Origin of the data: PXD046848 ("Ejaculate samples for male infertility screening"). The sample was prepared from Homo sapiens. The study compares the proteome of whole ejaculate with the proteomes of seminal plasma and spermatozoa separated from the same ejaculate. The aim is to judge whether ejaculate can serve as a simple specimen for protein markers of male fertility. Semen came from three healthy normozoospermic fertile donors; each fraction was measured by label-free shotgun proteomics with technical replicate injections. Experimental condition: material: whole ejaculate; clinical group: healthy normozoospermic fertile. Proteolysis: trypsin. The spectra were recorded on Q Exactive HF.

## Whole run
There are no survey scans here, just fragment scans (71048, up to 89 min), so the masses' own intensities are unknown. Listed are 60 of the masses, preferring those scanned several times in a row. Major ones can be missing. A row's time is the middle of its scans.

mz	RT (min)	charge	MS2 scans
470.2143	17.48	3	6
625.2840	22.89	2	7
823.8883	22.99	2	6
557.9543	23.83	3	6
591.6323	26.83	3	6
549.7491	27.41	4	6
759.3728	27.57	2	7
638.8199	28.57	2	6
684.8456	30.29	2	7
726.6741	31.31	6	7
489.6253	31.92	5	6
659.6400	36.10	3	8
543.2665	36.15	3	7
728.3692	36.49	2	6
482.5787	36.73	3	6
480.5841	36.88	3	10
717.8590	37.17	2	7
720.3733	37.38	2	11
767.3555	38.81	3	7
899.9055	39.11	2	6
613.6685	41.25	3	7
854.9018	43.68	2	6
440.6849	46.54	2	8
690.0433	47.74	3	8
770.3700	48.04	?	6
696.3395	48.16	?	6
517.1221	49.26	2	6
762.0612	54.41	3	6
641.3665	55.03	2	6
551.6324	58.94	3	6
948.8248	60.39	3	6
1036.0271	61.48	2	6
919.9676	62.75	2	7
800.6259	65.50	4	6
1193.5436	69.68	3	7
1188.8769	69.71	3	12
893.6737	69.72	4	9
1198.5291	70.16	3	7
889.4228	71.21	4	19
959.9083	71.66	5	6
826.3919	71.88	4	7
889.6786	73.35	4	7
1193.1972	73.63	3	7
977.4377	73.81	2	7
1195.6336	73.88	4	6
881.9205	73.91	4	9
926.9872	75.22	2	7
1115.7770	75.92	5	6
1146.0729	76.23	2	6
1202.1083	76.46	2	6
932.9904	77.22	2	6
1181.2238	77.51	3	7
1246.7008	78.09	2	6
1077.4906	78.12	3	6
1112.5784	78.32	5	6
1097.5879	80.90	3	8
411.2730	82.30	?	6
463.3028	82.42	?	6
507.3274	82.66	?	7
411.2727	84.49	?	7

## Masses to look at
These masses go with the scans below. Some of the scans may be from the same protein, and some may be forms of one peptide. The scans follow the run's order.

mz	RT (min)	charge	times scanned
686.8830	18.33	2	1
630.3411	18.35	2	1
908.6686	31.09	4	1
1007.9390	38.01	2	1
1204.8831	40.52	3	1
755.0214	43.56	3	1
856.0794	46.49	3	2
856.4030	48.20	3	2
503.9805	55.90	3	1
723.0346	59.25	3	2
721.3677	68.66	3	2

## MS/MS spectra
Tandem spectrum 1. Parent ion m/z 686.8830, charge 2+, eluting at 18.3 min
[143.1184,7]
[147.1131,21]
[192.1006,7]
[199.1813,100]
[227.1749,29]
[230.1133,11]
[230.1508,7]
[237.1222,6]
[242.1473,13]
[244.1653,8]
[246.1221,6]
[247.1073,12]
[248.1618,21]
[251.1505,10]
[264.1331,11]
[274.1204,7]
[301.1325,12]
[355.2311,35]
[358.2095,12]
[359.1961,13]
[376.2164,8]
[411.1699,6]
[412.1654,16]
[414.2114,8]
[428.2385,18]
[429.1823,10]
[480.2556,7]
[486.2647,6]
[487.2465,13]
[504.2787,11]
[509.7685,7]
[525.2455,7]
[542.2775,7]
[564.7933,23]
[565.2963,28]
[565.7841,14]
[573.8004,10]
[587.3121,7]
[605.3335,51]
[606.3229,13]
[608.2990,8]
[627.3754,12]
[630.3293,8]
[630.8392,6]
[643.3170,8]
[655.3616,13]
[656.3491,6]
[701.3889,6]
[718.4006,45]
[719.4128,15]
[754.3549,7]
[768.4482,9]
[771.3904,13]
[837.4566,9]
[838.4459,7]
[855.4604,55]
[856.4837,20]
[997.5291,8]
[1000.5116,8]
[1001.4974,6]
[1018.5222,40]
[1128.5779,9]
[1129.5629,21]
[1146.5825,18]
Annotated peaks: 147.11 y1 | 248.16 y2 | 376.22 y3 | 504.28 y4 | 605.33 y5 | 718.40 y6 | 855.46 y7 | 428.24 y7²⁺ | 1018.52 y8 | 509.77 y8²⁺ | 1146.58 y9 | 573.80 y9²⁺ | 630.33 y10²⁺ | 227.17 b2 | 355.23 b3 | 655.36 b5 | 768.45 b6 | 997.53 b8 | 230.15 y2-H2O | 358.21 y3-H2O | 359.20 y3-NH3 | 486.26 y4-H2O | 487.25 y4-NH3 | 587.31 y5-H2O | 701.39 y6-NH3 | 837.46 y7-H2O | 838.45 y7-NH3 | 1000.51 y8-H2O | 1001.50 y8-NH3 | 1128.58 y9-H2O | 1129.56 y9-NH3 | 564.79 y9-H2O²⁺ | 565.30 y9-NH3²⁺ | 199.18 a2 | 230.11 internal-TQ | 242.15 internal-IQ | 251.15 internal-HL | 414.21 internal-YHL | 480.26 internal-HLTQ
Leading candidate: LIQYHLTQQTK [0.99]
Source protein: A-kinase anchor protein 4 (AKAP4, Q5JQC9)

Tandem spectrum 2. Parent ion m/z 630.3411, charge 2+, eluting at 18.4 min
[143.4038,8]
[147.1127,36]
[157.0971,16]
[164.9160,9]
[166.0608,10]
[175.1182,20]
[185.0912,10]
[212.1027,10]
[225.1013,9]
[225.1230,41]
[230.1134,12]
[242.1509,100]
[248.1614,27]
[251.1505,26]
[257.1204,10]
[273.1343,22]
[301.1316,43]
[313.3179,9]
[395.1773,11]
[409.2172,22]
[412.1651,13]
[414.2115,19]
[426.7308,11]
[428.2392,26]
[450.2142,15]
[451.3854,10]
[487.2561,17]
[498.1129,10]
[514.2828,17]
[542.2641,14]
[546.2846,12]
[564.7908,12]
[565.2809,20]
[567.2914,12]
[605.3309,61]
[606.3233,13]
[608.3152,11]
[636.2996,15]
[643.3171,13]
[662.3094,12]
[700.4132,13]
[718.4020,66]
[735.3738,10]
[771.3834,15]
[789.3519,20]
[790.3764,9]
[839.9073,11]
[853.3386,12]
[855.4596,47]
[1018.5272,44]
Against scan 1, this peptide measures about 113.08 Da lighter. Shared peaks include that scan's y1, y2, y5, y6, y7, y7²⁺ and y8. Shifted by that mass: scan 1's b3 to 242.15 (b2 here), b5 to 542.26 (b4 here).
Annotated peaks: 147.11 y1 | 248.16 y2 | 605.33 y5 | 718.40 y6 | 855.46 y7 | 428.24 y7²⁺ | 1018.53 y8 | 242.15 b2 | 542.26 b4 | 487.26 y4-NH3 | 564.79 y9-H2O²⁺ | 565.28 y9-NH3²⁺ | 225.12 b2-NH3 | 212.10 internal-TQ-H2O | 230.11 internal-TQ | 251.15 internal-HL | 273.13 internal-YH-CO | 301.13 internal-YH | 414.21 internal-YHL
Leading candidate: IQYHLTQQTK [0.99]
Source protein: A-kinase anchor protein 4 (AKAP4, Q5JQC9)

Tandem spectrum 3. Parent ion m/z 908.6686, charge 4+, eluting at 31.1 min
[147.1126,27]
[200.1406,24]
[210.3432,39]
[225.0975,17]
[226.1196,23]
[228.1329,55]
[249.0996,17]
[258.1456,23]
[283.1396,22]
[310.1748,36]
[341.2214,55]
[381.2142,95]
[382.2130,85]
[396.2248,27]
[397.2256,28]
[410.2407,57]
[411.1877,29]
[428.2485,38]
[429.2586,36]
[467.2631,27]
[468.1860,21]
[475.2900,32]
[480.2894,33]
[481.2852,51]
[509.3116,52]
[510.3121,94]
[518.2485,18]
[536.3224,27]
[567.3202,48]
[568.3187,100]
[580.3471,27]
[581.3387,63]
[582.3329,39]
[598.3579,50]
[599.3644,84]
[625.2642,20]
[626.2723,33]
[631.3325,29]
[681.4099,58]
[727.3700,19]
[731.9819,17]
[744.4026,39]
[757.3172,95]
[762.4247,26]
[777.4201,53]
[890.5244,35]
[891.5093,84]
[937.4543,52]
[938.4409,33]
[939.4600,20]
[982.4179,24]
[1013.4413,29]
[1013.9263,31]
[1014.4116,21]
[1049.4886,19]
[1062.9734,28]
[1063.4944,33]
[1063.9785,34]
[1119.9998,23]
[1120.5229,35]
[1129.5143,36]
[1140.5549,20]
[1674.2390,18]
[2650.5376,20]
Annotated peaks: 147.11 y1 | 475.29 y4 | 777.42 y7 | 937.45 y8 | 411.19 b3 | 626.27 b6 | 757.32 b7 | 982.42 b9 | 1013.44 b18²⁺ | 1062.97 b19²⁺ | 258.15 y2-NH3
Leading candidate: C[Carbamidomethyl]IHSGAMPQNYQDSLGHEVIVNNQC[Carbamidomethyl]STNSLQK at M+2 [0.50]; or C[Carbamidomethyl]IHSGAMPQNYQDSLGHEVIVN[Deamidated]NQC[Carbamidomethyl]STNSLQK at M+1 [0.15]; or C[Carbamidomethyl]IHSGAMPQNYQDSLGHEVIVNN[Deamidated]QC[Carbamidomethyl]STNSLQK at M+1 [0.10]; or something else [0.25]
The 1 Da shift has two readings: isotope or deamidation.
Source protein: A-kinase anchor protein 4 (AKAP4, Q5JQC9), if the peptide is right

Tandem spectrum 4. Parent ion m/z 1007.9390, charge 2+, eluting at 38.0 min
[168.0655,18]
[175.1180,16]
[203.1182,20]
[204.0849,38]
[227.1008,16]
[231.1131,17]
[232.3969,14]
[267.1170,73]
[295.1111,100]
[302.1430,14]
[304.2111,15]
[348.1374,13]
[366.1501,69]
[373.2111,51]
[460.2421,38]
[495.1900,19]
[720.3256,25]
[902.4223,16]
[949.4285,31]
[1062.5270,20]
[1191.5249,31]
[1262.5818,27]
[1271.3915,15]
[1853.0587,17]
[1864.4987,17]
Annotated peaks: 373.21 y3 | 460.24 y4 | 720.33 y6 | 949.43 y8 | 1062.53 y9 | 1262.58 y11 | 295.11 b2 | 366.15 b3 | 495.19 b4 | 231.11 b2-CH4SO | 348.14 b3-H2O | 267.12 a2
Leading candidate: M[Oxidation]FAEEEAELTQEMSPEK [0.99]
Source protein: Nucleotide exchange factor SIL1 (SIL1, Q9H173)

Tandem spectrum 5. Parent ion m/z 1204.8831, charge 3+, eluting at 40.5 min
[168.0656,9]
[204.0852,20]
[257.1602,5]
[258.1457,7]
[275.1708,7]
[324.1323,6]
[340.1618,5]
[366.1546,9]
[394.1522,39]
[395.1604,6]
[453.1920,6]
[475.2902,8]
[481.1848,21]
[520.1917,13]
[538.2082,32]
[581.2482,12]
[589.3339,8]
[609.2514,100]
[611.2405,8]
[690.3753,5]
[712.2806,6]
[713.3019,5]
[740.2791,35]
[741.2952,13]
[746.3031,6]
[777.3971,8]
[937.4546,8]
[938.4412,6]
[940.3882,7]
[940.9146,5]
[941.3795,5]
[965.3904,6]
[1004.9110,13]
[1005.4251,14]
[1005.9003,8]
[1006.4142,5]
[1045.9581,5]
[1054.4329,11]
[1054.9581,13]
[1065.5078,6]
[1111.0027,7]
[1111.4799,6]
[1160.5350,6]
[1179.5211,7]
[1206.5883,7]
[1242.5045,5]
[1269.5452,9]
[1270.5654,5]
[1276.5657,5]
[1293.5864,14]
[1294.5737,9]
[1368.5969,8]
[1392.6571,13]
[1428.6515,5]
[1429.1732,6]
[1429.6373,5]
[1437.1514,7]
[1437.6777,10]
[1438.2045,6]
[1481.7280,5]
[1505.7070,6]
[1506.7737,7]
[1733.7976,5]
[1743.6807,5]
Annotated peaks: 275.17 y2 | 475.29 y4 | 589.33 y5 | 690.38 y6 | 777.40 y7 | 937.45 y8 | 1065.51 y9 | 1179.52 y10 | 1293.59 y11 | 1392.66 y12 | 1437.15 y25²⁺ | 394.15 b3 | 481.18 b4 | 538.21 b5 | 609.25 b6 | 740.28 b7 | 965.39 b9 | 1242.50 b11 | 940.39 b17²⁺ | 1004.91 b18²⁺ | 1054.43 b19²⁺ | 1111.00 b20²⁺ | 1160.54 b21²⁺ | 1733.80 b31²⁺ | 257.16 y2-H2O | 258.15 y2-NH3 | 1276.57 y11-NH3 | 1428.65 y25-NH3²⁺ | 520.19 b5-H2O | 1045.96 b19-NH3²⁺ | 366.15 a3 | 453.19 a4 | 581.25 a6 | 324.13 internal-GHE | 340.16 internal-PQN
Leading candidate: C[Pyro-carbamidomethyl]IHSGAMPQNYQDSLGHEVIVNNQC[Carbamidomethyl]STNSLQK [0.70]; or something else [0.30]
Source protein: A-kinase anchor protein 4 (AKAP4, Q5JQC9), if the peptide is right

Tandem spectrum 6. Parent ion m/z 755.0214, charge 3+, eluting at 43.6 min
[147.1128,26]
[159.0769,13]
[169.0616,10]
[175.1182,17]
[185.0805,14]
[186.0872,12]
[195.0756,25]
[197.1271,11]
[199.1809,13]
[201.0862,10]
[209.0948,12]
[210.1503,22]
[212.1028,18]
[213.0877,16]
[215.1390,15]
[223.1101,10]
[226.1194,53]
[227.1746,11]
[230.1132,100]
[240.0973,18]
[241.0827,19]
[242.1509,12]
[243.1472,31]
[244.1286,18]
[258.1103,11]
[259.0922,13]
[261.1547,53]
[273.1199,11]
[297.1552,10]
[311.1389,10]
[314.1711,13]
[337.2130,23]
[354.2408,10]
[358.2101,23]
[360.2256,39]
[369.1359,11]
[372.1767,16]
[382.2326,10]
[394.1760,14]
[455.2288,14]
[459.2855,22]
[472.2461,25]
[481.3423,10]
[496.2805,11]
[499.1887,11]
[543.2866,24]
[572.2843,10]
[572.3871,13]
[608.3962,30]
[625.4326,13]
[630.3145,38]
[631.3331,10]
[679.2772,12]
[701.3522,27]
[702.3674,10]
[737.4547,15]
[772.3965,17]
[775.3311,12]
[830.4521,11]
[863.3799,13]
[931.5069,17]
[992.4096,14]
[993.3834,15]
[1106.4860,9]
Annotated peaks: 230.11 y2 | 358.21 y3 | 472.25 y4 | 543.29 y5 | 630.31 y6 | 701.35 y7 | 772.40 y8 | 679.28 b7 | 863.38 b9 | 212.10 y2-H2O | 213.09 y2-NH3 | 455.23 y4-NH3 | 775.33 b8-NH3 | 223.11 a2 | 273.12 internal-SAN | 314.17 internal-LAE | 372.18 internal-ELE
Leading candidate: YSNDGAALAELEEQAASANKPN [0.90]
Source protein: A-kinase anchor protein 4 (AKAP4, Q5JQC9)

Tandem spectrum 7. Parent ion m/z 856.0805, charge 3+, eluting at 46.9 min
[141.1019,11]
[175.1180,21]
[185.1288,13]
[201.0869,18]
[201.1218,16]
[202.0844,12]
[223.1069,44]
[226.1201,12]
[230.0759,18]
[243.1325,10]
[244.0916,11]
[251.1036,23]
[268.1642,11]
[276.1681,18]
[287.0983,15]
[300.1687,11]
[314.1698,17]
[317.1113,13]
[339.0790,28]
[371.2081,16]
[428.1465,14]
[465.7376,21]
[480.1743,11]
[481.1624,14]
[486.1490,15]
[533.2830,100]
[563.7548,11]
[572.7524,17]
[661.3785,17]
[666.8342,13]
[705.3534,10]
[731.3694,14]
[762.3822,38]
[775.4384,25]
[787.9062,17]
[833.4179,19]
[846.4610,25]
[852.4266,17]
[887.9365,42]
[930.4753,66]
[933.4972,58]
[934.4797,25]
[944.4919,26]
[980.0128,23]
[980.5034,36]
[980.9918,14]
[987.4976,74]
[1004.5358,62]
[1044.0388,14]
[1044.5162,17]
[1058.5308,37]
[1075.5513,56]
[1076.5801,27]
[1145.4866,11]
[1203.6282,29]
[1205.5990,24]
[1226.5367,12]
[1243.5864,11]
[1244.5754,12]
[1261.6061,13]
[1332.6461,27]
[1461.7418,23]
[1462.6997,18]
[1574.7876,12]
Compared with scan 6, the neutral mass is about 303.18 Da heavier. Moved by the same mass: scan 6's y2 to 533.28 (y4 here), y3 to 661.38 (y5 here), y5 to 846.46 (y7 here), y6 to 933.50 (y8 here), y7 to 1004.54 (y9 here).
Annotated peaks: 175.12 y1 | 533.28 y4 | 661.38 y5 | 846.46 y7 | 933.50 y8 | 1004.54 y9 | 1075.55 y10 | 1203.63 y11 | 1332.65 y12 | 666.83 y12²⁺ | 731.37 y13²⁺ | 1574.79 y14 | 787.91 y14²⁺ | 852.43 y15²⁺ | 887.94 y16²⁺ | 944.49 y17²⁺ | 980.01 y18²⁺ | 1044.04 y20²⁺ | 251.10 b2 | 480.17 b4 | 987.50 y9-NH3 | 1058.53 y10-NH3 | 223.11 a2 | 185.13 internal-AL | 201.09 internal-AE | 202.08 internal-SN | 230.08 internal-ND | 243.13 internal-EL | 244.09 internal-DGA | 287.10 internal-NDG | 314.17 internal-LAE | 317.11 internal-SND
Leading candidate: YSNDGAALAELEEQAASANKPNFR [0.99]
Source protein: A-kinase anchor protein 4 (AKAP4, Q5JQC9)

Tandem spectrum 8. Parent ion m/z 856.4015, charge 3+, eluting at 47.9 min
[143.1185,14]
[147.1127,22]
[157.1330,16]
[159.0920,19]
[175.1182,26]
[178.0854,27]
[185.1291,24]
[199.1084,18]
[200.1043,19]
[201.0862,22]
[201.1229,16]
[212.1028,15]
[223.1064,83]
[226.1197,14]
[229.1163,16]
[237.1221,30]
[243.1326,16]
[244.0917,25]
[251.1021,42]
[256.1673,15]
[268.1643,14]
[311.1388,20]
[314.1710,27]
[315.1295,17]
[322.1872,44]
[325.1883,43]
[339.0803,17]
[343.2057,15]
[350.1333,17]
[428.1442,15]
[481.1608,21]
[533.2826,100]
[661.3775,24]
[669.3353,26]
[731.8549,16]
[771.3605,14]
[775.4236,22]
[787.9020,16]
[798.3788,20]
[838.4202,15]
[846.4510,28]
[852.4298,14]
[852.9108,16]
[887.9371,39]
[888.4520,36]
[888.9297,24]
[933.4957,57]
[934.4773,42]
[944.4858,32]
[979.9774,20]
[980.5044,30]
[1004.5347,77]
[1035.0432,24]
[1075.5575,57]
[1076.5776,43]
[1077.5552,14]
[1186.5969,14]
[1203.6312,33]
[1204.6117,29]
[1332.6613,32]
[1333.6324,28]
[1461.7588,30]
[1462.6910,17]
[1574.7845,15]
Annotated peaks: 175.12 y1 | 322.19 y2 | 533.28 y4 | 661.38 y5 | 775.42 y6 | 846.45 y7 | 933.50 y8 | 1004.53 y9 | 1075.56 y10 | 1203.63 y11 | 1332.66 y12 | 1574.78 y14 | 787.90 y14²⁺ | 852.43 y15²⁺ | 887.94 y16²⁺ | 944.49 y17²⁺ | 251.10 b2 | 481.16 b4 | 1186.60 y11-NH3 | 1035.04 y20-H2O²⁺ | 223.11 a2 | 157.13 internal-AL-CO | 185.13 internal-AL | 200.10 internal-QA | 201.09 internal-AE | 212.10 internal-PN | 243.13 internal-EL | 244.09 internal-DGA | 256.17 internal-AAL | 314.17 internal-LAE | 315.13 internal-DGAA
Leading candidate: YSN[Deamidated]DGAALAELEEQAASANKPNFR [0.40]; or something else [0.60]
Source protein: A-kinase anchor protein 4 (AKAP4, Q5JQC9), if the peptide is right

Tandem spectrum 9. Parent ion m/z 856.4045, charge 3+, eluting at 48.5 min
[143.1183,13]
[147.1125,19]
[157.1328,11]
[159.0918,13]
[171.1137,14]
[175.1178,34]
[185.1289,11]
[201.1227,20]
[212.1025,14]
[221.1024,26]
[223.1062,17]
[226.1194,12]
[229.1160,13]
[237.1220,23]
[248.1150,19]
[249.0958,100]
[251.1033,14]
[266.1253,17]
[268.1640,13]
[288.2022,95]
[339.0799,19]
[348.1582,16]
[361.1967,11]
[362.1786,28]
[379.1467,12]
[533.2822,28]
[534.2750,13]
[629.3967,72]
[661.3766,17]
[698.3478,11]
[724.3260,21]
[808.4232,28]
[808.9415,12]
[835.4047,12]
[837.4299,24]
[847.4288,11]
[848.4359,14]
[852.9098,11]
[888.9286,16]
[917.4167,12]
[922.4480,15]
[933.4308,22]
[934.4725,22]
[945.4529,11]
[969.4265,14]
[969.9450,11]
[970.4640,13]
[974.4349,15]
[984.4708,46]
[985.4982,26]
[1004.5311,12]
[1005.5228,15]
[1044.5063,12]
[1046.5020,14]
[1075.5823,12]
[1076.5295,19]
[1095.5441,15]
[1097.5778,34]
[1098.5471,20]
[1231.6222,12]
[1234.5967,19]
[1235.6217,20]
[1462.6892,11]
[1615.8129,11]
Compared with scan 7, this peptide measures about 0.97 Da heavier. The peaks in common include that scan's b2, y1, y4 and y5. Moved by the same mass, divided by the ion's charge: scan 7's y7 to 847.43, y8 to 934.47, y9 to 1005.52, y10 to 1076.53, y15²⁺ to 852.91.
Annotated peaks: 175.12 y1 | 533.28 y4 | 661.38 y5 | 847.43 y7 | 934.47 y8 | 1005.52 y9 | 1076.53 y10 | 1462.69 y13 | 852.91 y15²⁺ | 1044.51 y20²⁺ | 251.10 b2 | 974.43 b10-H2O | 223.11 a2
Leading candidate: YSNDGAALAELEEQAASAN[Deamidated]KPNFR [0.90]
Source protein: A-kinase anchor protein 4 (AKAP4, Q5JQC9)

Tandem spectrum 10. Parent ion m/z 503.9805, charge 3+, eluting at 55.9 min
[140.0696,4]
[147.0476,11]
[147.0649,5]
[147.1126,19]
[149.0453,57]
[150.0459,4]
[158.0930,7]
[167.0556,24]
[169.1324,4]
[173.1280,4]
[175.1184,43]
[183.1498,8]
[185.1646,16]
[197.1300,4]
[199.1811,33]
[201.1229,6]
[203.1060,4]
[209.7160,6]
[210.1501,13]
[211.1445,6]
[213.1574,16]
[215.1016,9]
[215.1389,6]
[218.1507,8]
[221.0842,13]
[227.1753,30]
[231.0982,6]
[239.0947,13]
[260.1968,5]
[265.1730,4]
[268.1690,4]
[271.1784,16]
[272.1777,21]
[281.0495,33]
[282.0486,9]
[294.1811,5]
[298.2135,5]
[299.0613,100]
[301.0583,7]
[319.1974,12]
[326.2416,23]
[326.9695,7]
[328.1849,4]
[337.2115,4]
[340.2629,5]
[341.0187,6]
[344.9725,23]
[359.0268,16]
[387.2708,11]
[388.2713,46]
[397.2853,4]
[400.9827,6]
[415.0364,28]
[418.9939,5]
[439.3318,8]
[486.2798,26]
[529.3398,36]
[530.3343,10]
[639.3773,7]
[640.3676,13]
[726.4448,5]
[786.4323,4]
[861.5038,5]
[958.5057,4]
Annotated peaks: 147.11 y1 | 218.15 y2 | 319.20 y3 | 529.34 y5 | 265.17 y5²⁺ | 786.43 y7 | 958.51 y9 | 227.18 b2 | 326.24 b3 | 439.33 b4 | 201.12 y2-NH3 | 639.38 y6-H2O | 640.37 y6-NH3 | 199.18 a2 | 298.21 internal-ILA
Leading candidate: LLVILATEQPLTAK [0.99]
Source protein: Nucleotide exchange factor SIL1 (SIL1, Q9H173)

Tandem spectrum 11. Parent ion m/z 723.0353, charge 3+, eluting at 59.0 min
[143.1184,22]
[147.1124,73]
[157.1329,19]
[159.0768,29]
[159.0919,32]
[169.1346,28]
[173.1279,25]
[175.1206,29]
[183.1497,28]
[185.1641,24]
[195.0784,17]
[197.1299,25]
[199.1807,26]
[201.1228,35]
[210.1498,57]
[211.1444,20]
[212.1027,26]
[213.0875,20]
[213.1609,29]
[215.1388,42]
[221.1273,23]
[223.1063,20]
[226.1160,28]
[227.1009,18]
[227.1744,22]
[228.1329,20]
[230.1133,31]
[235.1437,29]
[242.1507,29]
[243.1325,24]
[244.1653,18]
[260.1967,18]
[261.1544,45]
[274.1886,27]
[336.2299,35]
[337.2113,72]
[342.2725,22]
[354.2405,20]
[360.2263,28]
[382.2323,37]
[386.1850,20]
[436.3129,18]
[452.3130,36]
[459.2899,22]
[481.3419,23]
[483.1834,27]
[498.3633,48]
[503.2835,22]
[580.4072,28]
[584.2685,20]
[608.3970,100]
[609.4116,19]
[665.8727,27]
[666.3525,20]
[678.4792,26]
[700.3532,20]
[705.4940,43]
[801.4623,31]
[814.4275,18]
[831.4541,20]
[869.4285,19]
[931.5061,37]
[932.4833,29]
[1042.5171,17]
Annotated peaks: nothing assigned
Leading candidate: unassigned

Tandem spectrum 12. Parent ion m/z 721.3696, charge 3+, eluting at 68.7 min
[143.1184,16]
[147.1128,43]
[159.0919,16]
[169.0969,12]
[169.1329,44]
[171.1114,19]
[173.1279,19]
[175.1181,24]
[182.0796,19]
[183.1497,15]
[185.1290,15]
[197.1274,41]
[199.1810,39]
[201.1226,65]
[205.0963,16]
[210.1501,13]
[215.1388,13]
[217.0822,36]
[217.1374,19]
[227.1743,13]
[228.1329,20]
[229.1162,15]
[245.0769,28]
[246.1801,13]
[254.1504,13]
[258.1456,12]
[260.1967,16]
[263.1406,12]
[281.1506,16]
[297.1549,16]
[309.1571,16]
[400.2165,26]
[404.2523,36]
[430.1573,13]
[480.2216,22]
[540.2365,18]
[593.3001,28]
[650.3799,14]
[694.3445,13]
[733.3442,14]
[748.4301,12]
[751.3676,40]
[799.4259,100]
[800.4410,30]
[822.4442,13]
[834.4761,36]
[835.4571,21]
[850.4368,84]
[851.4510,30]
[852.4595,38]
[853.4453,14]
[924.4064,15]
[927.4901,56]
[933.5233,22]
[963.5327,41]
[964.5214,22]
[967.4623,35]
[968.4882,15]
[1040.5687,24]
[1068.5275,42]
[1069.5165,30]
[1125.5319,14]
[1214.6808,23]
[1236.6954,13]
Annotated peaks: 147.11 y1 | 246.18 y2 | 404.25 y4 | 650.38 y6 | 852.46 y8 | 967.46 y9 | 1068.53 y10 | 229.12 b2 | 480.22 b4 | 593.30 b5 | 297.15 b5²⁺ | 694.34 b6 | 751.37 b7 | 850.44 b8 | 963.53 b9 | 201.12 a2 | 822.44 a8 | 258.15 internal-TGV
Leading candidate: N[Deamidated]LHNITGVLMTDSDFVSAVK [0.50]; or NLHN[Deamidated]ITGVLMTDSDFVSAVK [0.45]
The site of the modification is ambiguous.
Source protein: A-kinase anchor protein 4 (AKAP4, Q5JQC9)

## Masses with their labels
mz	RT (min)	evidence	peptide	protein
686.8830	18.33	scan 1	LIQYHLTQQTK	AKAP4
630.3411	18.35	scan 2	IQYHLTQQTK	AKAP4
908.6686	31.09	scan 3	C[Carbamidomethyl]IHSGAMPQNYQDSLGHEVIVNNQC[Carbamidomethyl]STNSLQK at M+2 (uncertain)	AKAP4, if the peptide is right
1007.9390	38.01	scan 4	M[Oxidation]FAEEEAELTQEMSPEK	SIL1
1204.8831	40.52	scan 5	C[Pyro-carbamidomethyl]IHSGAMPQNYQDSLGHEVIVNNQC[Carbamidomethyl]STNSLQK (uncertain)	AKAP4, if the peptide is right
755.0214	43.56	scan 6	YSNDGAALAELEEQAASANKPN	AKAP4
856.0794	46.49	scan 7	YSNDGAALAELEEQAASANKPNFR	AKAP4
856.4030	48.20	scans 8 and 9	YSNDGAALAELEEQAASAN[Deamidated]KPNFR	AKAP4
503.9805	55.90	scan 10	LLVILATEQPLTAK	SIL1
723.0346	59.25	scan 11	unknown	-
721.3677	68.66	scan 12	N[Deamidated]LHNITGVLMTDSDFVSAVK (site uncertain)	AKAP4

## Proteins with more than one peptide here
- Scans 1, 2, 6, 7, 9 and 12: 5 peptides of A-kinase anchor protein 4 (AKAP4, Q5JQC9). These scans cover residues 389-408, 551-561 and 714-737 of its 854 residues. Scans 3, 5 and 8 may belong here too.
- Scans 4 and 10: 2 peptides of Nucleotide exchange factor SIL1 (SIL1, Q9H173). These scans cover residues 273-286 and 344-360 of its 461 residues.